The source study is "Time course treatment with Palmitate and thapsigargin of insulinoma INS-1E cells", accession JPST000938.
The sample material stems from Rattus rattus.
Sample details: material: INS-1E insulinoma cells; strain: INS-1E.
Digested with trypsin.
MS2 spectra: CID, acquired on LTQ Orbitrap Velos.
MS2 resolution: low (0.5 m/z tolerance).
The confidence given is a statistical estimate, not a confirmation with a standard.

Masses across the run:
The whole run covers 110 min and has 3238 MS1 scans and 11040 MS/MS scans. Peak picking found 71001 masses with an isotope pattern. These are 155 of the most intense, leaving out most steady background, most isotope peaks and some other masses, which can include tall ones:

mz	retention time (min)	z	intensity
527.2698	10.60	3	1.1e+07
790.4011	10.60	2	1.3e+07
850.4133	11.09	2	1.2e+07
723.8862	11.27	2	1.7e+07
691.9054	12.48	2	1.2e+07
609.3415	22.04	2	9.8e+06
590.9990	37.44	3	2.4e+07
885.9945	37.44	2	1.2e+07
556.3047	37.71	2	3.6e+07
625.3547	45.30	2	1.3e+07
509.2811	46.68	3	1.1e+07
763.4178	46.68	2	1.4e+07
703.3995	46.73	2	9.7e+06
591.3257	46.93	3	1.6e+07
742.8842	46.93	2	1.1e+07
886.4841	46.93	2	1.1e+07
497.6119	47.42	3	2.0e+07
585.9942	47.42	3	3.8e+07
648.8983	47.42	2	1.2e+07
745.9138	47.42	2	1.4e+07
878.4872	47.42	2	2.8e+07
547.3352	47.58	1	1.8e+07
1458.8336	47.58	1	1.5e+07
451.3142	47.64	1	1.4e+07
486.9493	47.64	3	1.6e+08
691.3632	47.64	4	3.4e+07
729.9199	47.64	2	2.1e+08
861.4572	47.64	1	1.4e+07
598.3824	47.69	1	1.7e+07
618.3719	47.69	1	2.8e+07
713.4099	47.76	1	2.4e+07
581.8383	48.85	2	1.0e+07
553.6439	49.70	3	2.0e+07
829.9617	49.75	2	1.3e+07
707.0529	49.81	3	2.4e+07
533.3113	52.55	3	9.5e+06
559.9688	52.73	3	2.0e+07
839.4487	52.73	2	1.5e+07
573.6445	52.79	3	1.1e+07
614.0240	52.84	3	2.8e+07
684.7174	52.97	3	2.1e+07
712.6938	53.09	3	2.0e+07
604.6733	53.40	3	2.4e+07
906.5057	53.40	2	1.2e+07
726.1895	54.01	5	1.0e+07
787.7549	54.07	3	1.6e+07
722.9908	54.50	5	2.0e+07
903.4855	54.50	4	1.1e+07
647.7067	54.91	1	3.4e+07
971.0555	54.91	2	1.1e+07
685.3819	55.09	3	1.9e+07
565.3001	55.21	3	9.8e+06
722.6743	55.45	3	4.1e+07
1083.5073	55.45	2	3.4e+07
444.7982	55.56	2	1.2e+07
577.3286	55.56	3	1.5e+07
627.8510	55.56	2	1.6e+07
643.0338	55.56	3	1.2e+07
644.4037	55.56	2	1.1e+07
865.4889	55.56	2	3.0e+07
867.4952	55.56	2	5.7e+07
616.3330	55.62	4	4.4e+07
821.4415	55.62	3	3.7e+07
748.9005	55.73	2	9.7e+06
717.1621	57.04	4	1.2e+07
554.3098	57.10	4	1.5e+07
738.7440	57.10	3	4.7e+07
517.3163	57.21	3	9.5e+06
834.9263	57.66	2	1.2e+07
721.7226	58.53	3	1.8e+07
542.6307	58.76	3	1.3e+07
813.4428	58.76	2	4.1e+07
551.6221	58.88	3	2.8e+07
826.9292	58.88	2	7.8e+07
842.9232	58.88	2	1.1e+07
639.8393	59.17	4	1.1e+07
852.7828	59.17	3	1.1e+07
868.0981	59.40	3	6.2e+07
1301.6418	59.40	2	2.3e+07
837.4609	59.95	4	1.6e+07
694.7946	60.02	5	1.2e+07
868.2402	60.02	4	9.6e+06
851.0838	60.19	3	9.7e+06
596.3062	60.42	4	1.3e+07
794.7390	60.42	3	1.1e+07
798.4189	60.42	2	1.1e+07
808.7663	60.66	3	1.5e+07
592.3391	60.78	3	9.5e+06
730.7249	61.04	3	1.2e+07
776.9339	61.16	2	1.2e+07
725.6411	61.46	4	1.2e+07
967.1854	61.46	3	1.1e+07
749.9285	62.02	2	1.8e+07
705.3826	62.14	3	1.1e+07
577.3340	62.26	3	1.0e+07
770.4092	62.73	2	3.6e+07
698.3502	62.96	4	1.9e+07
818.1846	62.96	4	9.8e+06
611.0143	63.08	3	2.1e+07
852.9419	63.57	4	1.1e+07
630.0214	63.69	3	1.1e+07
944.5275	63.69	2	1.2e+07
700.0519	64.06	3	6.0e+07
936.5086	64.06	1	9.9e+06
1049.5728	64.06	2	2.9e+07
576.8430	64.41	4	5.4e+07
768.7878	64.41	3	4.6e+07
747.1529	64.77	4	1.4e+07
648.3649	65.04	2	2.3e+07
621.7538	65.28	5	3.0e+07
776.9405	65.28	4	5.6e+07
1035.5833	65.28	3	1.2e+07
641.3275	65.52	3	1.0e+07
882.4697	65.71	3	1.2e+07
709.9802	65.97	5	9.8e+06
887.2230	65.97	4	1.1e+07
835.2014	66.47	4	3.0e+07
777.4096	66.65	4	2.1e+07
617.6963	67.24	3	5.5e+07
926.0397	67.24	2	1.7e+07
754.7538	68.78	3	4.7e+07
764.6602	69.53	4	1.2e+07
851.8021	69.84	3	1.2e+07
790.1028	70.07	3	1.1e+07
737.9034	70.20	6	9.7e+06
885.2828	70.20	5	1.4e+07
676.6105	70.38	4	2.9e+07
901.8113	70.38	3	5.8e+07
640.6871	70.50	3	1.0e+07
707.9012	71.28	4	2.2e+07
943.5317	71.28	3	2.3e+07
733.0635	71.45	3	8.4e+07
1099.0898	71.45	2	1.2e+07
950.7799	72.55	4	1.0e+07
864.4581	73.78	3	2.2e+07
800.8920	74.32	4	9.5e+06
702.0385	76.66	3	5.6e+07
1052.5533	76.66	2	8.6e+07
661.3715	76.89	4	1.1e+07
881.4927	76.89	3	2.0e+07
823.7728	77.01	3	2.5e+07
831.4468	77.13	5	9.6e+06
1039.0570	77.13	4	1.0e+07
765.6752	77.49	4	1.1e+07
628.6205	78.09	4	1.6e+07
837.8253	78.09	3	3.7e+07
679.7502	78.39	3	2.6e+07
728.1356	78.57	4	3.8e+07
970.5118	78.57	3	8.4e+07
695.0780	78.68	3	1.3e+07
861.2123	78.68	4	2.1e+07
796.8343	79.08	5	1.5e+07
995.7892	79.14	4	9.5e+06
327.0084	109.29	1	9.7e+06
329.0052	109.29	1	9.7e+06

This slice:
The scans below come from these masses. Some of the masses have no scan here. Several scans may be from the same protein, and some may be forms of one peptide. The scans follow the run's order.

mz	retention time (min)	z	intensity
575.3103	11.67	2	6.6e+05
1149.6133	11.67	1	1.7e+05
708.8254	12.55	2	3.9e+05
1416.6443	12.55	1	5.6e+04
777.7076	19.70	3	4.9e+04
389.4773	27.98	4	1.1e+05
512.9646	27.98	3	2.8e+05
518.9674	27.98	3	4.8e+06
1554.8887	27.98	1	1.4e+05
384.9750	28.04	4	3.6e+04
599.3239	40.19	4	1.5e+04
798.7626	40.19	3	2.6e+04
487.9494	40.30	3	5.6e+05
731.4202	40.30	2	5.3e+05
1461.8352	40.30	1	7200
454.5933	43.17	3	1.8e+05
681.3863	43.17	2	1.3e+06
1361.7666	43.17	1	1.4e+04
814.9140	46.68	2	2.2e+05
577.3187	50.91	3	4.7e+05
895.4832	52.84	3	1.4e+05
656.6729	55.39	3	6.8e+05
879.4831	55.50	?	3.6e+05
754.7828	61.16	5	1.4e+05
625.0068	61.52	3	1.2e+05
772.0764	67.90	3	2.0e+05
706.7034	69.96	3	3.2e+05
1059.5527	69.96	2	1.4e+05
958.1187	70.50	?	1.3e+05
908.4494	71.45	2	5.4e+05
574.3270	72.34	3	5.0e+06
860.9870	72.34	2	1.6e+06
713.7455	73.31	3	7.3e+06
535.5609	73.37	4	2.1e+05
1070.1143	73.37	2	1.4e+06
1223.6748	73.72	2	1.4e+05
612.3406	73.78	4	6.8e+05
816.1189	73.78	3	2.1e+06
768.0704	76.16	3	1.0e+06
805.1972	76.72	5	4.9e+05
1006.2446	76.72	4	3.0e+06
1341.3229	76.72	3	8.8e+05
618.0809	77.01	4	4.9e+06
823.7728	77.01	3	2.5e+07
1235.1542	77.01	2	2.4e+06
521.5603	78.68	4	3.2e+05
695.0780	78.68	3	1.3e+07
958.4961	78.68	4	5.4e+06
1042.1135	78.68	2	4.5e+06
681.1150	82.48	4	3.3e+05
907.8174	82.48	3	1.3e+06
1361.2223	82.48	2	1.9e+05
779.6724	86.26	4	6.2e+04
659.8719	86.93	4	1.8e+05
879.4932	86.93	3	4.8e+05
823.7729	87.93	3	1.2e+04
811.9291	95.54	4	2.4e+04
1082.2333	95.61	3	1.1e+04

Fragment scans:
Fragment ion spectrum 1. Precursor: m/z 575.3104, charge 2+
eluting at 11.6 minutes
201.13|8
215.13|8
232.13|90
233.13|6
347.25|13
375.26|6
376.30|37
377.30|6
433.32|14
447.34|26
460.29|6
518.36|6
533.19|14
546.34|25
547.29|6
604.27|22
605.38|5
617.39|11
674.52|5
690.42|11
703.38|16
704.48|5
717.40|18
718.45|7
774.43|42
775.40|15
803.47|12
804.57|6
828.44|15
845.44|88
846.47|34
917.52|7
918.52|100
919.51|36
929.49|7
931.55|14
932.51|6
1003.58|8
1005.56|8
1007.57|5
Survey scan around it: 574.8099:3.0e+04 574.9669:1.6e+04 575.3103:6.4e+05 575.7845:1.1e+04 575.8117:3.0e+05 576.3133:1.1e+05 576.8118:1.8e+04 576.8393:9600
Ions assigned: y2-NH3 = 215.13 | y2 = 232.13 | y3 = 347.25 | b1 = 376.30 | b1 isotope = 377.30 | b2 = 447.34 | a3 = 518.36 | y5 = 533.19 | b3 = 546.34 | b3 isotope = 547.29 | y6 = 604.27 | y6 isotope = 605.38 | b4 = 617.39 | b5 = 674.52 | y7 = 703.38 | y7 isotope = 704.48 | y8 = 774.43 | y8 isotope = 775.40 | b6 = 803.47 | b6 isotope = 804.57 | b7 = 918.52 | b7 isotope = 919.51
Assignment: (+304.21)-AAVAGEDGR
Certainty: 99%

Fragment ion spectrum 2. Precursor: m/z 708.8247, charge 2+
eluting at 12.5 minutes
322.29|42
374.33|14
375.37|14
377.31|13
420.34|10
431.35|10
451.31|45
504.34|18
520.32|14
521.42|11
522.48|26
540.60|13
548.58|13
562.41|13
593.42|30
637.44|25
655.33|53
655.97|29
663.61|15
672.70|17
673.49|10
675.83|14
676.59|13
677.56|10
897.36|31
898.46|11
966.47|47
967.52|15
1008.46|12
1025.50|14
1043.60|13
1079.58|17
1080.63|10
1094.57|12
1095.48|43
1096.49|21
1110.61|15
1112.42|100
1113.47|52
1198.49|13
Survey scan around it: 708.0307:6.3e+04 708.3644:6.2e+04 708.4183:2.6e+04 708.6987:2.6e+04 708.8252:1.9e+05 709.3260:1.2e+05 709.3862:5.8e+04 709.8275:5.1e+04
Ions assigned: y2 = 322.29 | y3 = 451.31 | b2 = 520.32 | y7 = 897.36 | y7 isotope = 898.46 | b6 = 966.47 | b6 isotope = 967.52 | y8-NH3 = 1008.46 | y8 = 1025.50 | b7 = 1095.48 | b7 isotope = 1096.49
Assignment: (+304.21)-SQGC(+57.02)NDEFR
Certainty: 99%

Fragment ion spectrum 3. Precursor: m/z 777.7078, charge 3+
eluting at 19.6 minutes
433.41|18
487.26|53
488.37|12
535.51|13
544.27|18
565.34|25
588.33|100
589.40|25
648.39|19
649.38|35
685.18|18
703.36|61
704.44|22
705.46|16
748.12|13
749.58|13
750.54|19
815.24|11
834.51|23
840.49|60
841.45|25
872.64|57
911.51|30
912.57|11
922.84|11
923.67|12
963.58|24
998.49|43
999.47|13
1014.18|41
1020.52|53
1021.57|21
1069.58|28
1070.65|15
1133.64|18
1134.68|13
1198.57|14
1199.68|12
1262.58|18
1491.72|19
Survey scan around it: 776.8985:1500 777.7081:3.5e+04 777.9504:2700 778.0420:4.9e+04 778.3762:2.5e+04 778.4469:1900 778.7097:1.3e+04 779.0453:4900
Ions assigned: b2 = 433.41 | y4 = 487.26 | y4 isotope = 488.37 | y10++ = 535.51 | y5 = 588.33 | y5 isotope = 589.40 | b4 = 648.39 | y13++ = 685.18 | y6 = 703.36 | y6 isotope = 704.44 | y14++ = 749.58 | b14++ = 815.24 | b6 = 834.51 | y7 = 840.49 | y7 isotope = 841.45 | b15++ = 872.64 | y8 = 911.51 | y8 isotope = 912.57 | b16++ = 922.84 | b7 = 963.58 | y9 = 998.49 | y9 isotope = 999.47 | b8 = 1020.52 | b8 isotope = 1021.57 | y10 = 1069.58 | y10 isotope = 1070.65 | b9 = 1133.64 | b9 isotope = 1134.68 | y11 = 1198.57 | y11 isotope = 1199.68 | b10 = 1262.58 | b13 = 1491.72
Assignment: (+304.21)-GASQGEEGLEASAHDTPSQR
Certainty: 99%

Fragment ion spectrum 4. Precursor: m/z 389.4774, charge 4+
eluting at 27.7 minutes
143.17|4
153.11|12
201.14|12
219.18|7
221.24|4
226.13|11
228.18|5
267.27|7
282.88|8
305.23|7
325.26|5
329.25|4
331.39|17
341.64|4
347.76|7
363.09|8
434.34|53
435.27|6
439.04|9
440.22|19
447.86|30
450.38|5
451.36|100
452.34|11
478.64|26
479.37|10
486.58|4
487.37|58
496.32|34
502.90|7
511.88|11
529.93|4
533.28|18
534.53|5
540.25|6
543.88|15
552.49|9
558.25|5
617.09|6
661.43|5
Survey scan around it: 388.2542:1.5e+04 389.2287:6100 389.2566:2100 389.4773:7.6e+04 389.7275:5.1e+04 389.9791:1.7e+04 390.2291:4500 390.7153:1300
Ions assigned: y1++ = 226.13 | y2++ = 282.88 | b1 = 434.34 | b1 isotope = 435.27 | b5++ or y5-H2O++ = 439.04 | y5++ = 447.86 | y1 = 451.36 | y1 isotope = 452.34 | b6-H2O++ = 487.37 | b6++ = 496.32 | y6++ = 511.88 | b2 = 533.28 | b7-H2O++ = 543.88
Assignment: (+304.21)-EVQTNDLK(+304.21)
Certainty: 99%

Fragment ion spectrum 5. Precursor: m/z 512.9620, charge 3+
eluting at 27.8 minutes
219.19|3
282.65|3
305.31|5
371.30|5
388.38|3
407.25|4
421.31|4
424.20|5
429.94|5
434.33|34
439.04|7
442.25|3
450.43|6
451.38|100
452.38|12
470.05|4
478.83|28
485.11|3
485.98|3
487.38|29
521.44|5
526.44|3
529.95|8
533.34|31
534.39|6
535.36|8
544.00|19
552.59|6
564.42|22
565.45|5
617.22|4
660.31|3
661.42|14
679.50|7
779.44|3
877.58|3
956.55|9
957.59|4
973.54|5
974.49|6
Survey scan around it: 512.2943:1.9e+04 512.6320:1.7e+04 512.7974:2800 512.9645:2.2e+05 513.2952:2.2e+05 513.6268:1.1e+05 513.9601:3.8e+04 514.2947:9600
Relative to scan 4, this peptide measures about 18.02 Da lighter. Shared peaks include that scan's b1, b2 and y1. Shifted by that mass, divided by the ion's charge: scan 4's b6++ to 487.38, y5++ to 439.04.
Ions assigned: b1 = 434.33 | y5++ = 439.04 | y1 = 451.38 | y1 isotope = 452.38 | b6++ = 487.38 | b2 = 533.34 | b2 isotope = 534.39 | b7++ = 544.00 | y7++ = 552.59 | y2 = 564.42 | y2 isotope = 565.45 | b3 = 661.42 | y3 = 679.50 | b6-NH3 = 956.55 | b6-NH3 isotope = 957.59 | b6 = 973.54
Assignment: (+304.21)-EVQT(-18.01)NDLK(+304.21)
Certainty: 85%

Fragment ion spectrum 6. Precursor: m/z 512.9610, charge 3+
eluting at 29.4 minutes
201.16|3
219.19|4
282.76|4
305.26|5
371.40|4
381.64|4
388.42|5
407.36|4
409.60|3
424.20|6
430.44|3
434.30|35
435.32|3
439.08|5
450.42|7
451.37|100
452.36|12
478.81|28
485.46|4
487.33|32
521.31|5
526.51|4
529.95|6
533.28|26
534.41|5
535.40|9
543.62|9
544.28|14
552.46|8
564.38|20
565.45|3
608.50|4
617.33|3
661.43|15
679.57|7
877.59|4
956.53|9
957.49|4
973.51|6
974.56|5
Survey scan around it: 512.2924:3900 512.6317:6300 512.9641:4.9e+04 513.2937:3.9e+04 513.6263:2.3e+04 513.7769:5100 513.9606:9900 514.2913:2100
Ions assigned: y2++ = 282.76 | b1 = 434.30 | b1 isotope = 435.32 | y1 = 451.37 | y1 isotope = 452.36 | b6++ = 487.33 | b2 = 533.28 | b2 isotope = 534.41 | b7++ = 544.28 | y7++ = 552.46 | y2 = 564.38 | y2 isotope = 565.45 | b3 = 661.43 | y3 = 679.57 | b6-NH3 = 956.53 | b6-NH3 isotope = 957.49 | b6 = 973.51
Assignment: (+304.21)-EVQT(-18.01)NDLK(+304.21)
Certainty: 45%
Competing matches: (+304.21)-EVQTND(-18.01)LK(+304.21) (prob. 35%)
Same sequence; the site is what is uncertain.

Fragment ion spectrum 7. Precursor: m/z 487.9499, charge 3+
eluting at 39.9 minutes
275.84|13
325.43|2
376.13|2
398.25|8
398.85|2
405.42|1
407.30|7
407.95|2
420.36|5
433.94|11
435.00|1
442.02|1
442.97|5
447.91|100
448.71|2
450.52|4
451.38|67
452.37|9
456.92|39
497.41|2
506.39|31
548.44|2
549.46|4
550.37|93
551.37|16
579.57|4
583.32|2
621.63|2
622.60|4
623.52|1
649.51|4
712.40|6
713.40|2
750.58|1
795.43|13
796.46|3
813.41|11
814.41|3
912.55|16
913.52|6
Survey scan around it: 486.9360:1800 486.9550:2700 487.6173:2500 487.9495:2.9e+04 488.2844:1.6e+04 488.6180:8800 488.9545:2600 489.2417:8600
Ions assigned: y2++ = 275.84 | y3++ = 325.43 | b4-H2O++ = 398.25 | b4++ = 407.30 | b1 = 420.36 | b5-H2O++ = 447.91 | y1 = 451.38 | y1 isotope = 452.37 | b5++ = 456.92 | b6++ = 506.39 | y2 = 550.37 | y2 isotope = 551.37 | b2 = 583.32 | y3 = 649.51 | b3 = 712.40 | b3 isotope = 713.40 | y4 = 750.58 | b4-H2O = 795.43 | b4-H2O isotope = 796.46 | b4 = 813.41 | b4 isotope = 814.41 | b5 = 912.55 | b5 isotope = 913.52
Assignment: (+304.21)-DYETVVK(+304.21)
Certainty: 99%

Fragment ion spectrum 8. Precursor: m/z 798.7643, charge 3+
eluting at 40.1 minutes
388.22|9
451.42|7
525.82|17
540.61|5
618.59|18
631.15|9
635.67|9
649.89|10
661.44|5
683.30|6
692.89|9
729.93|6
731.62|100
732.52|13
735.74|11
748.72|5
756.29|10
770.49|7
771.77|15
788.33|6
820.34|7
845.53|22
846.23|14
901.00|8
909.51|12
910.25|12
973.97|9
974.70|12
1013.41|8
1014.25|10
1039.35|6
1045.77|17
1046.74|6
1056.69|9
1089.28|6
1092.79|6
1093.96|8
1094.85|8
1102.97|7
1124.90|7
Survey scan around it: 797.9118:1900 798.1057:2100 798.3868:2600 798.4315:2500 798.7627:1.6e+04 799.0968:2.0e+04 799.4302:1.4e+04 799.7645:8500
Ions assigned: y1 = 451.42 | y8+++ = 525.82 | y4++ = 540.61 | y5++ = 618.59 | y12+++ = 692.89 | y7++ = 731.62 | b12++ = 756.29 | y8++ = 788.33 | b6 = 820.34 | y9++ = 845.53 | y10++ = 909.51 | y11++ = 973.97 | b8-NH3 = 1013.41
Assignment: (+42.01)-M(+15.99)EEEQDLPERPVK(+304.21)K(+304.21)
Certainty: 99%

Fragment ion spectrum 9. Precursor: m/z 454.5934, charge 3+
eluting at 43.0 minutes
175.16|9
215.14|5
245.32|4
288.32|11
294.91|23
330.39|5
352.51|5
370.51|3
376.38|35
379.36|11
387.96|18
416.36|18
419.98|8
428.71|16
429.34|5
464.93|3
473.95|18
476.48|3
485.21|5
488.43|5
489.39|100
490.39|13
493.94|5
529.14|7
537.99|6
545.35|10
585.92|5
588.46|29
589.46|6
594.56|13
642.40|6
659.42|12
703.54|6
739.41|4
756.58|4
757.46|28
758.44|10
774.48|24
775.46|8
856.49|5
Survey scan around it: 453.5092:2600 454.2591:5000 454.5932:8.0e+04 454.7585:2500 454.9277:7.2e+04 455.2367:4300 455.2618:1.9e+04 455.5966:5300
Ions assigned: y1 = 175.16 | y2 = 288.32 | b3++ = 294.91 | y5++ = 330.39 | b4++ = 352.51 | b1 = 376.38 | y6++ = 387.96 | y3 = 416.36 | b6-H2O++ = 464.93 | b6++ = 473.95 | b2 = 489.39 | b2 isotope = 490.39 | y8++ = 493.94 | b7++ = 537.99 | y4 = 545.35 | b3 = 588.46 | b3 isotope = 589.46 | b8++ = 594.56 | y5-NH3 = 642.40 | y5 = 659.42 | b4 = 703.54 | y6-NH3 = 757.46 | y6-NH3 isotope = 758.44 | y6 = 774.48 | y6 isotope = 775.46 | y7-NH3 = 856.49
Assignment: (+304.21)-ALVDNEQLR
Certainty: 99%

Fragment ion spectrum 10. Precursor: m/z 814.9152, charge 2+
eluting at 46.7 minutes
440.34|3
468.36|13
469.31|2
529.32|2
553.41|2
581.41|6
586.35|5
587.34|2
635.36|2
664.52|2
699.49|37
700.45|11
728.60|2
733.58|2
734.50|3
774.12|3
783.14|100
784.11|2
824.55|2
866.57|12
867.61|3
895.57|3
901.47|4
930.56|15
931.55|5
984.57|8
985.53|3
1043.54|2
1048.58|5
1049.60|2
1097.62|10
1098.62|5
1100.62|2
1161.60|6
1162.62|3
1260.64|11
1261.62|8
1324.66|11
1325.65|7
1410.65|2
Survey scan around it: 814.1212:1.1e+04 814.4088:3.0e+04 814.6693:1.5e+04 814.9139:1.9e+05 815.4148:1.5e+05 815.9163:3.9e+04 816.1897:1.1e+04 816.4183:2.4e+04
Ions assigned: a1 = 440.34 | b1 = 468.36 | b1 isotope = 469.31 | y4 = 529.32 | a2 = 553.41 | b2 = 581.41 | y5 = 586.35 | y5 isotope = 587.34 | y6 = 699.49 | y8 = 901.47 | b5 = 930.56 | b5 isotope = 931.55 | b6 = 1043.54 | y9 = 1048.58 | y9 isotope = 1049.60 | b7 = 1100.62 | y10 = 1161.60 | y10 isotope = 1162.62
Assignment: (+304.21)-YIM(+15.99)SDLGPQER
Certainty: 99%

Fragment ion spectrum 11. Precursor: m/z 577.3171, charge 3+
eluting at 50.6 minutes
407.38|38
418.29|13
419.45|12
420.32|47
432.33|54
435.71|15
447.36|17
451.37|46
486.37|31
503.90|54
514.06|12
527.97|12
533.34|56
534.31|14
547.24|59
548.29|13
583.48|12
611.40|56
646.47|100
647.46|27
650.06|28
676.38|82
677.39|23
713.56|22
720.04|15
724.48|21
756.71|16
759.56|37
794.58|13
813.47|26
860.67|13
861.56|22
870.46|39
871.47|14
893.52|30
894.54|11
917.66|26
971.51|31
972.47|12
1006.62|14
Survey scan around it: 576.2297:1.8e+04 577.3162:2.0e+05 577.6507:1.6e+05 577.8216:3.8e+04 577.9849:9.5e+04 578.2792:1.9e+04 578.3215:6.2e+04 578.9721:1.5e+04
Ions assigned: y7++ = 407.38 | b1 = 420.32 | y4 = 432.33 | y8++ = 435.71 | y9++ = 486.37 | b7++ = 527.97 | b2 = 533.34 | b2 isotope = 534.31 | y5 = 547.24 | y5 isotope = 548.29 | b8-H2O++ = 583.48 | b3 = 646.47 | b3 isotope = 647.46 | b9++ = 650.06 | y6 = 676.38 | y6 isotope = 677.39 | b11-H2O++ = 720.04 | b4 = 759.56 | y7 = 813.47 | b5 = 860.67 | y8 = 870.46 | y8 isotope = 871.47 | b6 = 917.66 | y9 = 971.51 | y9 isotope = 972.47
Assignment: (+304.21)-DLLLTGHEDGTVR
Certainty: 99%

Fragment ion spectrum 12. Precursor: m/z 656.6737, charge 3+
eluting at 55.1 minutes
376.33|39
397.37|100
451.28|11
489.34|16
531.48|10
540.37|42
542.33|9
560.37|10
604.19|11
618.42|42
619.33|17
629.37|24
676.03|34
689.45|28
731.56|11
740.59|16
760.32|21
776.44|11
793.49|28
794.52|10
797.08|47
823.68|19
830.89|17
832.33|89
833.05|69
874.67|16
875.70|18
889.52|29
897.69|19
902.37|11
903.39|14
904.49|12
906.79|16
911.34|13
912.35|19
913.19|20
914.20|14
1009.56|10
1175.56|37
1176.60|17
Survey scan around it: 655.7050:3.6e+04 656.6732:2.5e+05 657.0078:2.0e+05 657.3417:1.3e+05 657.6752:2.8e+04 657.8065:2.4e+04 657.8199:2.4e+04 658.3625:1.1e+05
Ions assigned: b1 = 376.33 | y6++ = 397.37 | b2 = 489.34 | y9++ = 540.37 | y4-NH3 = 542.33 | b3 = 618.42 | b3 isotope = 619.33 | y5-NH3 = 629.37 | y12++ = 676.03 | b4 = 689.45 | y13-H2O++ = 731.56 | y13++ = 740.59 | y6-NH3 = 776.44 | y6 = 793.49 | y6 isotope = 794.52 | y14++ = 797.08 | b6 = 889.52 | b14++ = 897.69 | b9 = 1175.56 | b9 isotope = 1176.60
Assignment: (+304.21)-AIEAAENGDFSEVRR
Certainty: 99%

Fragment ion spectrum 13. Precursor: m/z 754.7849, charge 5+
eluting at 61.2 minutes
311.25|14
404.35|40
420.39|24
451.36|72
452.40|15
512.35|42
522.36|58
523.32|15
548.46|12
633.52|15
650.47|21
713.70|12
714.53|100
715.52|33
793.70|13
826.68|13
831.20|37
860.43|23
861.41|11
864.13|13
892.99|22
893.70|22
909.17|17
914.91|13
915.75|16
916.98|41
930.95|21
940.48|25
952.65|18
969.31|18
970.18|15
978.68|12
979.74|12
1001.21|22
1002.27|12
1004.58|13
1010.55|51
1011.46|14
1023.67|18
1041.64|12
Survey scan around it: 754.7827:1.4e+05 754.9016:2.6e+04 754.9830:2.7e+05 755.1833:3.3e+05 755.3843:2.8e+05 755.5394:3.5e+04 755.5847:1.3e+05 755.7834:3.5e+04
Ions assigned: no ion series assigned
Assignment: unidentified

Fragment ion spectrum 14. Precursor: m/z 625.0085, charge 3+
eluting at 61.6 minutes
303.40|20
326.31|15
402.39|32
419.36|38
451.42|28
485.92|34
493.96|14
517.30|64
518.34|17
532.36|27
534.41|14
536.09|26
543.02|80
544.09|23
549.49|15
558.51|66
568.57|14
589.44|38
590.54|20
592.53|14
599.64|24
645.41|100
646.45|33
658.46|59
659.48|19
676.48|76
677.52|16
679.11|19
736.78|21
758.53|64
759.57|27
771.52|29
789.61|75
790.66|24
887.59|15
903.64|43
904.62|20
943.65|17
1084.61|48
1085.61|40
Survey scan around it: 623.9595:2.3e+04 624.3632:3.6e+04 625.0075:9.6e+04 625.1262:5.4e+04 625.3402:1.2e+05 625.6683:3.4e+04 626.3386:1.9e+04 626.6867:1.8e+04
Ions assigned: y2 = 303.40 | y3 = 402.39 | b1 = 419.36 | y8++ = 485.92 | b7++ = 493.96 | y4 = 517.30 | y4 isotope = 518.34 | b2 = 532.36 | y9++ = 543.02 | b8-H2O++ = 549.49 | b8++ = 558.51 | b3 = 589.44 | y10++ = 599.64 | y5 = 645.41 | y5 isotope = 646.45 | b4-H2O = 658.46 | b4 = 676.48 | b4 isotope = 677.52 | b10++ = 679.11 | b11++ = 736.78 | y6 = 758.53 | y6 isotope = 759.57 | b5-H2O = 771.52 | b5 = 789.61 | b5 isotope = 790.66 | y7 = 887.59 | b6 = 903.64 | b6 isotope = 904.62 | y9 = 1084.61 | y9 isotope = 1085.61
Assignment: (+304.21)-NLGSINT(-18.01)ELQDVQR
Certainty: 85%

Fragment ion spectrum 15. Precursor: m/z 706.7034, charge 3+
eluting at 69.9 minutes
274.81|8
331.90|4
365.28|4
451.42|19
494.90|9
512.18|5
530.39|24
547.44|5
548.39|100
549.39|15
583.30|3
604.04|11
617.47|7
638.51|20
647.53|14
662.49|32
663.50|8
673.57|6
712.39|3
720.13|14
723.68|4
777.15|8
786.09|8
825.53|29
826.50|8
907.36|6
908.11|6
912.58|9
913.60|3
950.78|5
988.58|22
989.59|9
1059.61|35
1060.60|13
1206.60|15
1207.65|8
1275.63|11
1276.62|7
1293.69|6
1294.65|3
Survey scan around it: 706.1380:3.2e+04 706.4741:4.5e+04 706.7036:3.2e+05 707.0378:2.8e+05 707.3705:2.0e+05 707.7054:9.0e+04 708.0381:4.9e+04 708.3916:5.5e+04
Ions assigned: y2++ = 274.81 | y3++ = 331.90 | y1 = 451.42 | b5++ = 494.90 | y2 = 548.39 | y2 isotope = 549.39 | b7++ = 604.04 | b8-H2O++ or y8-H2O++ = 638.51 | y8++ or b8++ = 647.53 | y3 = 662.49 | y3 isotope = 663.50 | b3 = 712.39 | b9-H2O++ = 720.13 | b10-H2O++ = 777.15 | b10++ = 786.09 | y4 or b4 = 825.53 | y5 = 912.58 | y5 isotope = 913.60 | b5 = 988.58 | b5 isotope = 989.59 | y6 or b6 = 1059.61 | b7 = 1206.60 | b7 isotope = 1207.65
Assignment: (+304.21)-YEDLYAFSYNPK(+304.21)
Certainty: 99%

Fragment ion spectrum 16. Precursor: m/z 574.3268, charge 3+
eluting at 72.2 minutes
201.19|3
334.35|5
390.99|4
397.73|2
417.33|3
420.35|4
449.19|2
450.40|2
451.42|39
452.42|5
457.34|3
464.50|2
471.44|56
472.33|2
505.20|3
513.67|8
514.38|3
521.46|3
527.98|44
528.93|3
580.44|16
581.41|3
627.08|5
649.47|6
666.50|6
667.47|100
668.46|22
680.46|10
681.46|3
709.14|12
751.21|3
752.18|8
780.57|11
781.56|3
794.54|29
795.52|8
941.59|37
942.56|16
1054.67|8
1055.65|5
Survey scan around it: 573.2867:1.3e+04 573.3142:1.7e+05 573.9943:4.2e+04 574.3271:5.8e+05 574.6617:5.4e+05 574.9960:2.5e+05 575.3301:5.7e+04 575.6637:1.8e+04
Ions assigned: y3++ = 334.35 | y4++ = 390.99 | b4++ = 397.73 | b1 = 420.35 | y1 = 451.42 | y1 isotope = 452.42 | y5++ = 464.50 | b5++ = 471.44 | y6++ = 521.46 | b6++ = 527.98 | y2 = 580.44 | y2 isotope = 581.41 | b8-H2O++ = 627.08 | y3-H2O = 649.47 | y3 = 667.47 | y3 isotope = 668.46 | b3 = 680.46 | b3 isotope = 681.46 | y4 = 780.57 | y4 isotope = 781.56 | b4 = 794.54 | b4 isotope = 795.52 | b5 = 941.59 | b5 isotope = 942.56 | b6 = 1054.67 | b6 isotope = 1055.65
Assignment: (+304.21)-DFINFISEK(+304.21)
Certainty: 99%

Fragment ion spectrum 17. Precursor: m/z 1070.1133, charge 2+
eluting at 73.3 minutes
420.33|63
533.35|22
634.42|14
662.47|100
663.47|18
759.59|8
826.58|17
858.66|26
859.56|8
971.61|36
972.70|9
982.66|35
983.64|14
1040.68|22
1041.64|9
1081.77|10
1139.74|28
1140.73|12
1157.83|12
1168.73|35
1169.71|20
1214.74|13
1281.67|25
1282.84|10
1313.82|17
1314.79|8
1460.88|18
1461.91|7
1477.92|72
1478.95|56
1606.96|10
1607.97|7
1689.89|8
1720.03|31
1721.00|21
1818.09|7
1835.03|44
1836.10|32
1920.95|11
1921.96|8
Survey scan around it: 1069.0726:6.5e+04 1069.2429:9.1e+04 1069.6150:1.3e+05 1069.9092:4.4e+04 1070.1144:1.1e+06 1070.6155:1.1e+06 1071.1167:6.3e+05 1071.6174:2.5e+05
Ions assigned: b1 = 420.33 | b2 = 533.35 | a3 = 634.42 | b3 = 662.47 | b3 isotope = 663.47 | b4 = 759.59 | y4 = 826.58 | b5 = 858.66 | b5 isotope = 859.56 | b6 = 971.61 | b6 isotope = 972.70 | y6 = 982.66 | y6 isotope = 983.64 | b7-H2O = 1040.68 | b7-H2O isotope = 1041.64 | y7 = 1081.77 | b8-H2O = 1139.74 | b8-H2O isotope = 1140.73 | b8 = 1157.83 | y8 = 1168.73 | y8 isotope = 1169.71 | b9 = 1214.74 | y9 = 1281.67 | y9 isotope = 1282.84 | b10 = 1313.82 | b10 isotope = 1314.79 | b11 = 1460.88 | b11 isotope = 1461.91 | y11 = 1477.92 | y11 isotope = 1478.95 | y12 = 1606.96 | y12 isotope = 1607.97 | y13 = 1720.03 | y13 isotope = 1721.00
Assignment: (+304.21)-DLEPVLSVGVFNNK(+304.21)
Certainty: 99%

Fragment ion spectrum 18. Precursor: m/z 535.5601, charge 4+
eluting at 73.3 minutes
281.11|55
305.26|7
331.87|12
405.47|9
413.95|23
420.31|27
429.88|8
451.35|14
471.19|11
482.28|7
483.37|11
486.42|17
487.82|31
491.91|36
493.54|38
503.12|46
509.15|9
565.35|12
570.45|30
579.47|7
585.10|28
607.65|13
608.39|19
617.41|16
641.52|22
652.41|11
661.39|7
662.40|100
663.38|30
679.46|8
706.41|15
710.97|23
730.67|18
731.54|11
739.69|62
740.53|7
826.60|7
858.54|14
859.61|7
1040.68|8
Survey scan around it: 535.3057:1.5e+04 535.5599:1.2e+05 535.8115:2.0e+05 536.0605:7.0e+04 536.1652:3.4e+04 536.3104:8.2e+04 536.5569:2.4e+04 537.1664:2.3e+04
The same neutral mass as scan 17, in a different charge state and at about the same time. The peaks in common include that scan's b1, b3, b5 and y4.
Ions assigned: y4++ = 413.95 | b1 = 420.31 | b5++ = 429.88 | y1 = 451.35 | b6++ = 486.42 | y6++ = 491.91 | y2 = 565.35 | b8-H2O++ = 570.45 | b8++ = 579.47 | y8++ = 585.10 | y9++ = 641.52 | y3-H2O = 661.39 | b3 = 662.40 | b3 isotope = 663.38 | y3 = 679.46 | y11-H2O++ or b11++ = 730.67 | y11++ = 739.69 | y4 = 826.60 | b5 = 858.54 | b5 isotope = 859.61
Assignment: (+304.21)-DLEPVLSVGVFNNK(+304.21)
Certainty: 99%

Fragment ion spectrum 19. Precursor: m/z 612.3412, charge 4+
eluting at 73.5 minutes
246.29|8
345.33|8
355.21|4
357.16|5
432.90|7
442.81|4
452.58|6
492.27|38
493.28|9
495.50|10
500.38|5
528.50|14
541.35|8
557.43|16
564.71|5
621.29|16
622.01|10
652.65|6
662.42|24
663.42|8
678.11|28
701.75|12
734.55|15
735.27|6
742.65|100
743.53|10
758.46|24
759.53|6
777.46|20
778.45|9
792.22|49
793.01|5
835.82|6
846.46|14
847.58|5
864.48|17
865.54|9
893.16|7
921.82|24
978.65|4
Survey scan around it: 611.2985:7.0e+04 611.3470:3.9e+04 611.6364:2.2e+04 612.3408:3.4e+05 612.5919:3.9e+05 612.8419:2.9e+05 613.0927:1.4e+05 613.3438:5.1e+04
Ions assigned: y2 = 246.29 | y3 = 345.33 | y8++ = 432.90 | b2++ = 442.81 | y4 = 492.27 | y4 isotope = 493.28 | b3++ = 500.38 | b5++ = 621.29 | y6 = 662.42 | y6 isotope = 663.42 | b6++ = 678.11 | b7++ = 742.65 | y7 = 777.46 | y7 isotope = 778.45 | b8++ = 792.22 | b9++ = 835.82 | y8-H2O or y15-H2O++ = 846.46 | y8 = 864.48 | y8 isotope = 865.54 | b10++ = 893.16 | b11++ = 921.82
Assignment: (+304.21)-K(+304.21)FDEILEVSDGIM(+15.99)VAR
Certainty: 99%

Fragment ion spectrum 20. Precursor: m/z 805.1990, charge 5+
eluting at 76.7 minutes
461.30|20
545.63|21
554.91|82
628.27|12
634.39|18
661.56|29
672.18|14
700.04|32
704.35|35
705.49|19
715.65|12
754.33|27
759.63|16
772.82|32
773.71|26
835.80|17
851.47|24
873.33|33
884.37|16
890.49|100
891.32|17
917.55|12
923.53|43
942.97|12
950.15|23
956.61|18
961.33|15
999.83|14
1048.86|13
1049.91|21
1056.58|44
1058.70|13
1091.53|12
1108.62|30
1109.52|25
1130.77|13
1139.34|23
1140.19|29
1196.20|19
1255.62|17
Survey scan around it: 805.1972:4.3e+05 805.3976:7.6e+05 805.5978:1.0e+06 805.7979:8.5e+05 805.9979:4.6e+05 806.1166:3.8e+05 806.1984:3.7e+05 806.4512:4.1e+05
Ions assigned: y4 = 461.30 | y10++ = 554.91 | y7 = 704.35 | y7 isotope = 705.49 | b7++ = 715.65 | y13++ = 759.63 | b8++ = 772.82 | y8 = 851.47 | y15++ = 873.33 | b11++ = 942.97 | y10-NH3 = 1091.53 | y10 = 1108.62 | y10 isotope = 1109.52 | b14-H2O++ = 1130.77 | b15++ = 1196.20 | y11 = 1255.62
Assignment: (+304.21)-IM(+15.99)K(+304.21)EM(+15.99)GVDPDQETYINYVFPC(+57.02)FGSVQSAR
Certainty: 90%

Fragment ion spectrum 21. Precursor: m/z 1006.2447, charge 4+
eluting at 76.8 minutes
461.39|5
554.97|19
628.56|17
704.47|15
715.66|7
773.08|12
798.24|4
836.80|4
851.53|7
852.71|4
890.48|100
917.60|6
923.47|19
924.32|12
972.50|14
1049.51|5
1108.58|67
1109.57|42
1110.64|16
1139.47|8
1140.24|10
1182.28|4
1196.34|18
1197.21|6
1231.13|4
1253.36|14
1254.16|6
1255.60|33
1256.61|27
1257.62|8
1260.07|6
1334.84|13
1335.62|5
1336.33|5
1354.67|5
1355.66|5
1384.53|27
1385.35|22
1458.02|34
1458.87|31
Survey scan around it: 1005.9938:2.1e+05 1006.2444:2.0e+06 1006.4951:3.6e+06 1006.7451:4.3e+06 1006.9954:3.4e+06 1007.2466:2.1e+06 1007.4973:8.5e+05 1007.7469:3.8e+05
The same neutral mass as scan 20, at another charge and at about the same time. The peaks in common include scan 20's b7++, b8++, b15++, y4, y7, y8, y10 and y11.
Ions assigned: y4 = 461.39 | y10++ or b4-H2O++ = 554.97 | y11++ or b5-H2O++ = 628.56 | y7 = 704.47 | b7++ = 715.66 | b8++ = 773.08 | y8 = 851.53 | y8 isotope = 852.71 | y10 = 1108.58 | y10 isotope = 1109.57 | y20-H2O++ = 1182.28 | b15++ = 1196.34 | b16++ = 1253.36 | y11 = 1255.60 | y11 isotope = 1256.61 | b17++ = 1334.84 | y12 = 1354.67 | y12 isotope = 1355.66 | b18++ = 1384.53 | b19++ = 1458.02
Assignment: (+304.21)-IM(+15.99)K(+304.21)EM(+15.99)GVDPDQETYINYVFPC(+57.02)FGSVQSAR
Certainty: 90%

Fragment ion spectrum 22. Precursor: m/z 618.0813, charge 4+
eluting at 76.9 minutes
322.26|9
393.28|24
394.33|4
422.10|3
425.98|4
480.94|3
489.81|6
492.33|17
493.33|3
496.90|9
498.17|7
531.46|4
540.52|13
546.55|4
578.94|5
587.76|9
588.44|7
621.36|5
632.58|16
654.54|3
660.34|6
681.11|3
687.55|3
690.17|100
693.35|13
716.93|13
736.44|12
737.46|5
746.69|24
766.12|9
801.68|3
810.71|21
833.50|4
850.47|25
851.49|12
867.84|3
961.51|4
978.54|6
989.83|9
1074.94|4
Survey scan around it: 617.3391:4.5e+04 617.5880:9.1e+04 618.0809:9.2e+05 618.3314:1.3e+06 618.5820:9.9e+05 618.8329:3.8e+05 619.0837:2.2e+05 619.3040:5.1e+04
Ions assigned: y2 = 322.26 | y3 = 393.28 | y3 isotope = 394.33 | y7++ = 425.98 | y8++ = 489.81 | y4 = 492.33 | y4 isotope = 493.33 | b6++ = 496.90 | b7++ = 540.52 | y9++ = 546.55 | y5 = 621.36 | b9++ = 632.58 | b10-H2O++ = 681.11 | b10++ = 690.17 | y6 = 736.44 | b11++ = 746.69 | b12-H2O++ = 801.68 | b12++ = 810.71 | y7-NH3 = 833.50 | y7 = 850.47 | y7 isotope = 851.49 | y8-NH3 = 961.51 | y8 = 978.54 | b15++ = 989.83
Assignment: (+304.21)-GRVFEVSLADLQNDEVAFR
Certainty: 99%

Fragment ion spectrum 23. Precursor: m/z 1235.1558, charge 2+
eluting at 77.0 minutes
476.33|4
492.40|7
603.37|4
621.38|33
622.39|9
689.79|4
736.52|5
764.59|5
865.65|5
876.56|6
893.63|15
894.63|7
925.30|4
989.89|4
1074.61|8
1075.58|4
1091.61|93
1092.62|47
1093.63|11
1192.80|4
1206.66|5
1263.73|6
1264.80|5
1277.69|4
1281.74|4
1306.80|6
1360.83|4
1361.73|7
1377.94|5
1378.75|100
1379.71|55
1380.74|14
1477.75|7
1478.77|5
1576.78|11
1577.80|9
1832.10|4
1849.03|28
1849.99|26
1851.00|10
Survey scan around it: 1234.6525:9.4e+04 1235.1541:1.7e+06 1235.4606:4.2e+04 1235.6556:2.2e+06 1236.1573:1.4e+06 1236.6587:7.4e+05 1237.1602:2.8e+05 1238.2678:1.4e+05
Ions assigned: y4 = 492.40 | y5-H2O = 603.37 | y5 = 621.38 | y5 isotope = 622.39 | b4 = 764.59 | a5 = 865.65 | b5-NH3 = 876.56 | b5 = 893.63 | b5 isotope = 894.63 | y9-NH3 or b17++ = 1074.61 | y9 = 1091.61 | y9 isotope = 1092.62 | b8 = 1192.80 | y10 = 1206.66 | b9 = 1263.73 | b9 isotope = 1264.80 | y11 = 1277.69 | b10-H2O = 1360.83 | b10-NH3 = 1361.73 | b10 = 1378.75 | b10 isotope = 1379.71 | y13 = 1477.75 | y13 isotope = 1478.77 | y14 = 1576.78 | y14 isotope = 1577.80 | b14-NH3 = 1832.10 | b14 = 1849.03 | b14 isotope = 1849.99
Assignment: (+304.21)-GRVFEVSLADLQNDEVAFR
Certainty: 99%

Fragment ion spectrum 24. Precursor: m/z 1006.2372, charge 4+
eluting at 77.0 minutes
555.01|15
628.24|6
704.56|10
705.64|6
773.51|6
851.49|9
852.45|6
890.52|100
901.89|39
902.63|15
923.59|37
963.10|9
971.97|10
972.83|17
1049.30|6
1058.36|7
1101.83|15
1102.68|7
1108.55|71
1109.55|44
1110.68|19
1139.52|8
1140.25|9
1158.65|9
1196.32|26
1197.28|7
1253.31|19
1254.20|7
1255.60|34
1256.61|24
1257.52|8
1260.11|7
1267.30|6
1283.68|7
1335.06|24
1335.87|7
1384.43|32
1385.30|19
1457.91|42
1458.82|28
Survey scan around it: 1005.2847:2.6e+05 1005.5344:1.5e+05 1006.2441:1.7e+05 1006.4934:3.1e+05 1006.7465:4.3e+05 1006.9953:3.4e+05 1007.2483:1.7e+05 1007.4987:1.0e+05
Same precursor as scan 21 and at about the same time. The peaks in common include scan 21's b16++, b17++, b18++, b19++, y7, y8, y10 and y11.
Ions assigned: y10++ or b4-H2O++ = 555.01 | y7 = 704.56 | y7 isotope = 705.64 | y8 = 851.49 | y8 isotope = 852.45 | b13++ = 1058.36 | y10 = 1108.55 | y10 isotope = 1109.55 | b14++ = 1139.52 | b15++ = 1196.32 | b16++ = 1253.31 | y11 = 1255.60 | y11 isotope = 1256.61 | b17++ = 1335.06 | b18++ = 1384.43 | b19++ = 1457.91
Assignment: (+304.21)-IM(+15.99)K(+304.21)EM(+15.99)GVDPDQETYINYVFPC(+57.02)FGSVQSAR
Certainty: 90%

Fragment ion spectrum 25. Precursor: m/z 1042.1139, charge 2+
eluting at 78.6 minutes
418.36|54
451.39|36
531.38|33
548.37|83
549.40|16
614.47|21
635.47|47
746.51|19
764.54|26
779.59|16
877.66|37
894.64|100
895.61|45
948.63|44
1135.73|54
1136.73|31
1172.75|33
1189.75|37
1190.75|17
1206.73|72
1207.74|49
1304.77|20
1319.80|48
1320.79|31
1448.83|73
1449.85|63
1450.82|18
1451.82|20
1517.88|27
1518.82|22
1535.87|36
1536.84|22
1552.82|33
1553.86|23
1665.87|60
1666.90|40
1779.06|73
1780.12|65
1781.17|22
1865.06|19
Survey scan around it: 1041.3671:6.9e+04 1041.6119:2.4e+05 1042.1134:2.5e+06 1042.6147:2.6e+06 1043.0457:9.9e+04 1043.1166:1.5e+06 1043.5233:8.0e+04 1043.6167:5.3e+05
Ions assigned: b1 = 418.36 | y1 = 451.39 | b2 = 531.38 | y2 = 548.37 | y2 isotope = 549.40 | b3-H2O = 614.47 | y3 = 635.47 | y4-H2O = 746.51 | y4 = 764.54 | b4 = 779.59 | y5 = 877.66 | b5 = 894.64 | b5 isotope = 895.61 | y6 = 948.63 | b7 = 1135.73 | b7 isotope = 1136.73 | y8-NH3 = 1172.75 | y8 = 1189.75 | y8 isotope = 1190.75 | b8 = 1206.73 | b8 isotope = 1207.74 | y9 = 1304.77 | b9 = 1319.80 | b9 isotope = 1320.79 | b10 = 1448.83 | b10 isotope = 1449.85 | y10 = 1451.82 | b11-H2O = 1517.88 | b11 = 1535.87 | b11 isotope = 1536.84 | y11 = 1552.82 | y11 isotope = 1553.86 | y12 = 1665.87 | y12 isotope = 1666.90
Assignment: (+304.21)-ILTFDQLALESPK(+304.21)
Certainty: 99%

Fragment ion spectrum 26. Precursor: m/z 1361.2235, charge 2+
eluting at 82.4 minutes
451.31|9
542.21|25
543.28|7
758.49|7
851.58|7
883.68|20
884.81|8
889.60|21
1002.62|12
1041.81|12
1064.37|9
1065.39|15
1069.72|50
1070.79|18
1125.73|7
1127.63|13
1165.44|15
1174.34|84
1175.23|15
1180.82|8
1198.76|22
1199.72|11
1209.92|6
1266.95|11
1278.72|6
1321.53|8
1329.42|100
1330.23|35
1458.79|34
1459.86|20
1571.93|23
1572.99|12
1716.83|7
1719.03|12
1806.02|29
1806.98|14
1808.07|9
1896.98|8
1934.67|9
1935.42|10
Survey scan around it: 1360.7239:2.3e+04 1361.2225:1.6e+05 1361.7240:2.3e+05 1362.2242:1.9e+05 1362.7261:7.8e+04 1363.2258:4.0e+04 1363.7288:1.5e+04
Ions assigned: y1 = 451.31 | y2 = 883.68 | y2 isotope = 884.81 | y12++ = 1041.81 | y4 = 1069.72 | y4 isotope = 1070.79 | y14++ = 1125.73 | y15++ = 1174.34 | y5-H2O = 1180.82 | y5 = 1198.76 | y5 isotope = 1199.72 | y16++ = 1209.92 | y17++ = 1266.95 | y7 = 1458.79 | y7 isotope = 1459.86 | y8 = 1571.93 | y8 isotope = 1572.99 | y9 = 1719.03 | y10 = 1806.02 | y10 isotope = 1806.98
Assignment: (+42.01)-M(+15.99)NAPPAFESFLLFEGEK(+304.21)K(+304.21)
Certainty: 99%

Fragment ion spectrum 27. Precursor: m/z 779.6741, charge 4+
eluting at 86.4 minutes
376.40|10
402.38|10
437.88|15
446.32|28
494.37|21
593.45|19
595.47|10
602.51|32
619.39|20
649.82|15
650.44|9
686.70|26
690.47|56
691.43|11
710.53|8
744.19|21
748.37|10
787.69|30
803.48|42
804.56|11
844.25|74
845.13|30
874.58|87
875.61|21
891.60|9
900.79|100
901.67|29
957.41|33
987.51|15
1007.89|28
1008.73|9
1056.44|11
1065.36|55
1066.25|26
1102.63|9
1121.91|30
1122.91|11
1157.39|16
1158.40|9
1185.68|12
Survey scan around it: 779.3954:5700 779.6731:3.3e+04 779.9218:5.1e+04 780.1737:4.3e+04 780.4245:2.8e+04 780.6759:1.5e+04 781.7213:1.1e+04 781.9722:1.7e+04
Ions assigned: b1 = 376.40 | y4 = 446.32 | b9++ = 602.51 | b3 = 619.39 | y11++ = 686.70 | b4 = 690.47 | b4 isotope = 691.43 | y18+++ = 710.53 | y12++ = 744.19 | y19+++ = 748.37 | y13++ = 787.69 | b5 = 803.48 | b5 isotope = 804.56 | y14++ = 844.25 | b6 = 874.58 | b6 isotope = 875.61 | y15++ = 900.79 | y16++ = 957.41 | b7 = 987.51 | y17++ = 1007.89 | y18++ = 1065.36 | b8 = 1102.63 | y19++ = 1121.91 | y20++ = 1157.39 | b9-H2O = 1185.68
Assignment: (+304.21)-ANEALAIDTLLISDELFRHQDVATR
Certainty: 99%

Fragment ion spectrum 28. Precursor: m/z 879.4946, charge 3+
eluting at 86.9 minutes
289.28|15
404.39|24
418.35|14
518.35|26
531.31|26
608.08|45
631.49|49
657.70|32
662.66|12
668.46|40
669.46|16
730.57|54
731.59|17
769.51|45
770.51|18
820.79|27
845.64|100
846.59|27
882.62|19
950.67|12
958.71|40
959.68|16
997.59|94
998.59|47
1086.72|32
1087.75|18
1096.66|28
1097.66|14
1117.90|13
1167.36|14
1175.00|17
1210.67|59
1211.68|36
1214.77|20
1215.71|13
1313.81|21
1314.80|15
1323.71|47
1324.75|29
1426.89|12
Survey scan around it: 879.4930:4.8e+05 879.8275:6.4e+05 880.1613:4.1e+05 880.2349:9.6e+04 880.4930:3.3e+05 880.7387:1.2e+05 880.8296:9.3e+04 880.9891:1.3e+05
Ions assigned: y2 = 289.28 | b1 = 404.39 | y3 = 418.35 | b2 = 518.35 | y4 = 531.31 | b8++ = 608.08 | b3 = 631.49 | b9++ = 657.70 | y11++ = 662.66 | y5 = 668.46 | y5 isotope = 669.46 | b4 = 730.57 | b4 isotope = 731.59 | y6 = 769.51 | y6 isotope = 770.51 | b12++ = 820.79 | b5 = 845.64 | b5 isotope = 846.59 | y7 = 882.62 | b6 = 958.71 | b6 isotope = 959.68 | y8 = 997.59 | y8 isotope = 998.59 | b7 = 1086.72 | b7 isotope = 1087.75 | y9 = 1096.66 | y9 isotope = 1097.66 | b18++ = 1175.00 | y10 = 1210.67 | y10 isotope = 1211.68 | b8 = 1214.77 | b8 isotope = 1215.71 | b9 = 1313.81 | b9 isotope = 1314.80 | y11 = 1323.71 | y11 isotope = 1324.75 | b10 = 1426.89
Assignment: (+304.21)-VNIVDLQQVINVDLTHIENR
Certainty: 99%

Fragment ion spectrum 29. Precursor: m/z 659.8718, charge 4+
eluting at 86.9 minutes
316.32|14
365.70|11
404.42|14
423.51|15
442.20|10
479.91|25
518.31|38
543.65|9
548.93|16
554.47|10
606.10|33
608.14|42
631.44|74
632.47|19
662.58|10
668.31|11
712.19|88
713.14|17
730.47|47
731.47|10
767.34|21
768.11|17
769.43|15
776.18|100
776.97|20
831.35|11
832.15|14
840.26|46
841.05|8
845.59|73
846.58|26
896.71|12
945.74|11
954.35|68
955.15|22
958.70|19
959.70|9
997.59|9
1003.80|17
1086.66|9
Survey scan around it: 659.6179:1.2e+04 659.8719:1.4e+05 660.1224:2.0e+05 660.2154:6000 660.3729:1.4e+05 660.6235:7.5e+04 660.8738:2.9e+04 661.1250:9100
The same neutral mass as scan 28, at another charge and at about the same time. Shared peaks include scan 28's b5, b6, b7, b8++, y5, y6, y8 and y11++.
Ions assigned: b1 or y10+++ = 404.42 | y11+++ or y7++ = 442.20 | b2 = 518.31 | y9++ = 548.93 | y10++ = 606.10 | b8++ = 608.14 | b3 = 631.44 | b3 isotope = 632.47 | y11++ = 662.58 | y5 = 668.31 | y12++ = 712.19 | b4 = 730.47 | b4 isotope = 731.47 | y6 = 769.43 | y13++ = 776.18 | y14++ = 840.26 | b5 = 845.59 | b5 isotope = 846.58 | y15++ = 896.71 | y16++ = 954.35 | b6 = 958.70 | b6 isotope = 959.70 | y8 = 997.59 | y17++ = 1003.80 | b7 = 1086.66
Assignment: (+304.21)-VNIVDLQQVINVDLTHIENR
Certainty: 99%

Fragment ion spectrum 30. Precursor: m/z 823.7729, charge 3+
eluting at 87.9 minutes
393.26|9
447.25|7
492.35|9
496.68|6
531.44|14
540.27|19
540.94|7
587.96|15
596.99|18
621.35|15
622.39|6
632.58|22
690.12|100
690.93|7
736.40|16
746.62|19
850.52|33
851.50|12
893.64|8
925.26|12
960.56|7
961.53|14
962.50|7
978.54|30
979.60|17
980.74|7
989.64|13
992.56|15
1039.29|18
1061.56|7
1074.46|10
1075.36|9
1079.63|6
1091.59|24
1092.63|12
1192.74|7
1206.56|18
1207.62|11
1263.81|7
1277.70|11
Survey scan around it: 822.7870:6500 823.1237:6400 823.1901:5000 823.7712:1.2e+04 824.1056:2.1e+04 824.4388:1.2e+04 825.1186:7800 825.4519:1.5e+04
The same neutral mass as scan 23, at another charge, but 11 min later. Recurring here: scan 23's b5, b8, b9, y4, y5, y9, y10 and y11.
Ions assigned: y3 = 393.26 | b5++ = 447.25 | y4 = 492.35 | b6++ = 496.68 | b7++ = 540.27 | b8++ = 596.99 | y5 = 621.35 | y5 isotope = 622.39 | b9++ = 632.58 | b10++ = 690.12 | y6 = 736.40 | b11++ = 746.62 | y7 = 850.52 | y7 isotope = 851.50 | b5 = 893.64 | b14++ = 925.26 | y8-H2O = 960.56 | y8-NH3 = 961.53 | y8-NH3 isotope = 962.50 | y8 = 978.54 | y8 isotope = 979.60 | b15++ = 989.64 | b6 = 992.56 | b16++ = 1039.29 | b7-H2O = 1061.56 | b17++ = 1074.46 | b7 = 1079.63 | y9 = 1091.59 | y9 isotope = 1092.63 | b8 = 1192.74 | y10 = 1206.56 | y10 isotope = 1207.62 | b9 = 1263.81 | y11 = 1277.70
Assignment: (+304.21)-GRVFEVSLADLQNDEVAFR
Certainty: 99%

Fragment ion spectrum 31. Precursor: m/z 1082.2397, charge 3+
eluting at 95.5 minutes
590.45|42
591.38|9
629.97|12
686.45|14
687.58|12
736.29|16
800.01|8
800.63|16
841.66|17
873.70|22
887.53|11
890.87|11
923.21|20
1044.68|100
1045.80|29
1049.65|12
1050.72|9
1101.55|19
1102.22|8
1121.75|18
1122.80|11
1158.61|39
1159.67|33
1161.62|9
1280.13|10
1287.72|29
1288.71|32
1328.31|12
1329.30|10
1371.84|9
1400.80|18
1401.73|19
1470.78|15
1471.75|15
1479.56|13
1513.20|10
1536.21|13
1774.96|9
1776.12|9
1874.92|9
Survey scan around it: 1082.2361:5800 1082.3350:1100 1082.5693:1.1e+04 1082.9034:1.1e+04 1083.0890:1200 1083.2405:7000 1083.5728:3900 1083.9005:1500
Ions assigned: b3 = 590.45 | b3 isotope = 591.38 | b9++ = 629.97 | b10++ = 686.45 | b11++ = 736.29 | b12++ = 800.01 | y7 = 800.63 | b13++ = 873.70 | b6 = 887.53 | b14++ = 923.21 | y9 = 1044.68 | y9 isotope = 1045.80 | b17++ = 1101.55 | b8 = 1121.75 | b8 isotope = 1122.80 | y10 = 1158.61 | y10 isotope = 1159.67 | y22++ or b20++ = 1280.13 | y11 = 1287.72 | b10 = 1371.84 | y12 = 1400.80 | y12 isotope = 1401.73 | b24++ = 1479.56 | b25++ = 1536.21 | y15 = 1774.96 | y15 isotope = 1776.12
Assignment: (+304.21)-LGDPAEYAHLVQM(+15.99)VIENPFLNGEVIR
Certainty: 99%

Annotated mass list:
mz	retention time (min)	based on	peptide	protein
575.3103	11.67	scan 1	(+304.21)-AAVAGEDGR	Hnrnpc
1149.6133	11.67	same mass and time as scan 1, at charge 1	(+304.21)-AAVAGEDGR	Hnrnpc
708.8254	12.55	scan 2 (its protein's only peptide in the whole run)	(+304.21)-SQGC(+57.02)NDEFR	Naa25 (rests on one peptide)
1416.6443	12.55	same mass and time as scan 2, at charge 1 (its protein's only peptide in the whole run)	(+304.21)-SQGC(+57.02)NDEFR	Naa25 (rests on one peptide)
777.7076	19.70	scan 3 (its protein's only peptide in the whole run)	(+304.21)-GASQGEEGLEASAHDTPSQR	Slc4a8 (rests on one peptide)
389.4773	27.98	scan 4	(+304.21)-EVQTNDLK(+304.21)	Rps3a
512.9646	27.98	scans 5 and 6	(+304.21)-EVQT(-18.01)NDLK(+304.21)	Rps3a
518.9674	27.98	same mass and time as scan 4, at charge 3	(+304.21)-EVQTNDLK(+304.21)	Rps3a
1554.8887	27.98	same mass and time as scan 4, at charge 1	(+304.21)-EVQTNDLK(+304.21)	Rps3a
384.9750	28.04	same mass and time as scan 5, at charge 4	(+304.21)-EVQT(-18.01)NDLK(+304.21)	Rps3a
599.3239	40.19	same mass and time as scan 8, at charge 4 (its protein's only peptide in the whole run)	(+42.01)-M(+15.99)EEEQDLPERPVK(+304.21)K(+304.21)	Eya3 (rests on one peptide)
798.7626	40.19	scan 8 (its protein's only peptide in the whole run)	(+42.01)-M(+15.99)EEEQDLPERPVK(+304.21)K(+304.21)	Eya3 (rests on one peptide)
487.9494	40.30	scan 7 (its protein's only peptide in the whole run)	(+304.21)-DYETVVK(+304.21)	Ppp5c (rests on one peptide)
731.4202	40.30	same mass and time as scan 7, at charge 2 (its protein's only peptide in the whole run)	(+304.21)-DYETVVK(+304.21)	Ppp5c (rests on one peptide)
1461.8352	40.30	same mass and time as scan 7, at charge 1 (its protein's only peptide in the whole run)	(+304.21)-DYETVVK(+304.21)	Ppp5c (rests on one peptide)
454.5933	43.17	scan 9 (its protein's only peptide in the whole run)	(+304.21)-ALVDNEQLR	Hip1r (rests on one peptide)
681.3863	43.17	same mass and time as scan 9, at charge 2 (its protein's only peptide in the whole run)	(+304.21)-ALVDNEQLR	Hip1r (rests on one peptide)
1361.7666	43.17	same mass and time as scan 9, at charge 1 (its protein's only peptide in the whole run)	(+304.21)-ALVDNEQLR	Hip1r (rests on one peptide)
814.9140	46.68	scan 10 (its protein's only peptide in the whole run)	(+304.21)-YIM(+15.99)SDLGPQER	Tshz1 (rests on one peptide)
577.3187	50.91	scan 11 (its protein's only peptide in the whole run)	(+304.21)-DLLLTGHEDGTVR	Llgl2 (rests on one peptide)
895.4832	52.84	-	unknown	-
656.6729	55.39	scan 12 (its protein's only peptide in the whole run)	(+304.21)-AIEAAENGDFSEVRR	Selenoo (rests on one peptide)
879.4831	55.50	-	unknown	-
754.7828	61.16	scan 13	unknown	-
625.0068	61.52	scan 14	(+304.21)-NLGSINT(-18.01)ELQDVQR	Sec22b
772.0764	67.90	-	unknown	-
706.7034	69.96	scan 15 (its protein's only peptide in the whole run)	(+304.21)-YEDLYAFSYNPK(+304.21)	Mtmr6 (rests on one peptide)
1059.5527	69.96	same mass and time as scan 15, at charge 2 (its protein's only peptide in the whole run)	(+304.21)-YEDLYAFSYNPK(+304.21)	Mtmr6 (rests on one peptide)
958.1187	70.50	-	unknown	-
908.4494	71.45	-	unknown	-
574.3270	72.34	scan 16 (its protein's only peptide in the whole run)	(+304.21)-DFINFISEK(+304.21)	Tmx1 (rests on one peptide)
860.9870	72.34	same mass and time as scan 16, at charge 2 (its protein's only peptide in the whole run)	(+304.21)-DFINFISEK(+304.21)	Tmx1 (rests on one peptide)
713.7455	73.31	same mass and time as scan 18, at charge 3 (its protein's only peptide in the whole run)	(+304.21)-DLEPVLSVGVFNNK(+304.21)	Tor1b (rests on one peptide)
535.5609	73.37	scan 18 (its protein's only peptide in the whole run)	(+304.21)-DLEPVLSVGVFNNK(+304.21)	Tor1b (rests on one peptide)
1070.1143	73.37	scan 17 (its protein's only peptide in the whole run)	(+304.21)-DLEPVLSVGVFNNK(+304.21)	Tor1b (rests on one peptide)
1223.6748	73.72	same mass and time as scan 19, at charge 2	(+304.21)-K(+304.21)FDEILEVSDGIM(+15.99)VAR	Pklr
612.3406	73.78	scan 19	(+304.21)-K(+304.21)FDEILEVSDGIM(+15.99)VAR	Pklr
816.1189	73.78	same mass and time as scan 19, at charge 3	(+304.21)-K(+304.21)FDEILEVSDGIM(+15.99)VAR	Pklr
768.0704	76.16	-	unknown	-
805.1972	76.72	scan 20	(+304.21)-IM(+15.99)K(+304.21)EM(+15.99)GVDPDQETYINYVFPC(+57.02)FGSVQSAR	Lrpprc
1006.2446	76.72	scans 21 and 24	(+304.21)-IM(+15.99)K(+304.21)EM(+15.99)GVDPDQETYINYVFPC(+57.02)FGSVQSAR	Lrpprc
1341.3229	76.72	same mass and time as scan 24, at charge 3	(+304.21)-IM(+15.99)K(+304.21)EM(+15.99)GVDPDQETYINYVFPC(+57.02)FGSVQSAR	Lrpprc
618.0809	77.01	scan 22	(+304.21)-GRVFEVSLADLQNDEVAFR	Rps3a
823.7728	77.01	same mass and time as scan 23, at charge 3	(+304.21)-GRVFEVSLADLQNDEVAFR	Rps3a
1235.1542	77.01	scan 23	(+304.21)-GRVFEVSLADLQNDEVAFR	Rps3a
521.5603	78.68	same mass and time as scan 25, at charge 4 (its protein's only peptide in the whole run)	(+304.21)-ILTFDQLALESPK(+304.21)	Rpl18 (rests on one peptide)
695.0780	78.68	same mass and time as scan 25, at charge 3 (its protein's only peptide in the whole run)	(+304.21)-ILTFDQLALESPK(+304.21)	Rpl18 (rests on one peptide)
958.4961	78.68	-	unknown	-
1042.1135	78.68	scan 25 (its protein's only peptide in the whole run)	(+304.21)-ILTFDQLALESPK(+304.21)	Rpl18 (rests on one peptide)
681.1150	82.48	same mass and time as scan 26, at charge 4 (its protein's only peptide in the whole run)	(+42.01)-M(+15.99)NAPPAFESFLLFEGEK(+304.21)K(+304.21)	Polr2j (rests on one peptide)
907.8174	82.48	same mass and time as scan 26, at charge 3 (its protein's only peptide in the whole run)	(+42.01)-M(+15.99)NAPPAFESFLLFEGEK(+304.21)K(+304.21)	Polr2j (rests on one peptide)
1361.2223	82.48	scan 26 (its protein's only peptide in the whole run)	(+42.01)-M(+15.99)NAPPAFESFLLFEGEK(+304.21)K(+304.21)	Polr2j (rests on one peptide)
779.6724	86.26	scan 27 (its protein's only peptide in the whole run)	(+304.21)-ANEALAIDTLLISDELFRHQDVATR	Pelo (rests on one peptide)
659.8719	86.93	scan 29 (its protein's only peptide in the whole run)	(+304.21)-VNIVDLQQVINVDLTHIENR	Ufl1 (rests on one peptide)
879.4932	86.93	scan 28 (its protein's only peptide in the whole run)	(+304.21)-VNIVDLQQVINVDLTHIENR	Ufl1 (rests on one peptide)
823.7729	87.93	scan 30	(+304.21)-GRVFEVSLADLQNDEVAFR	Rps3a
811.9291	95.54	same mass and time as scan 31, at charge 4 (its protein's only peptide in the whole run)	(+304.21)-LGDPAEYAHLVQM(+15.99)VIENPFLNGEVIR	Hsd17b10 (rests on one peptide)
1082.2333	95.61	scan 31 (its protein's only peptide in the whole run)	(+304.21)-LGDPAEYAHLVQM(+15.99)VIENPFLNGEVIR	Hsd17b10 (rests on one peptide)

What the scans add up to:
- Scans 4, 5, 22, 23 and 30: 2 peptides of Small ribosomal subunit protein eS1 (Rps3a, P49242, Rattus norvegicus). These scans cover residues 64-82 and 175-182 of its 264 residues. Scan 6 may belong here too.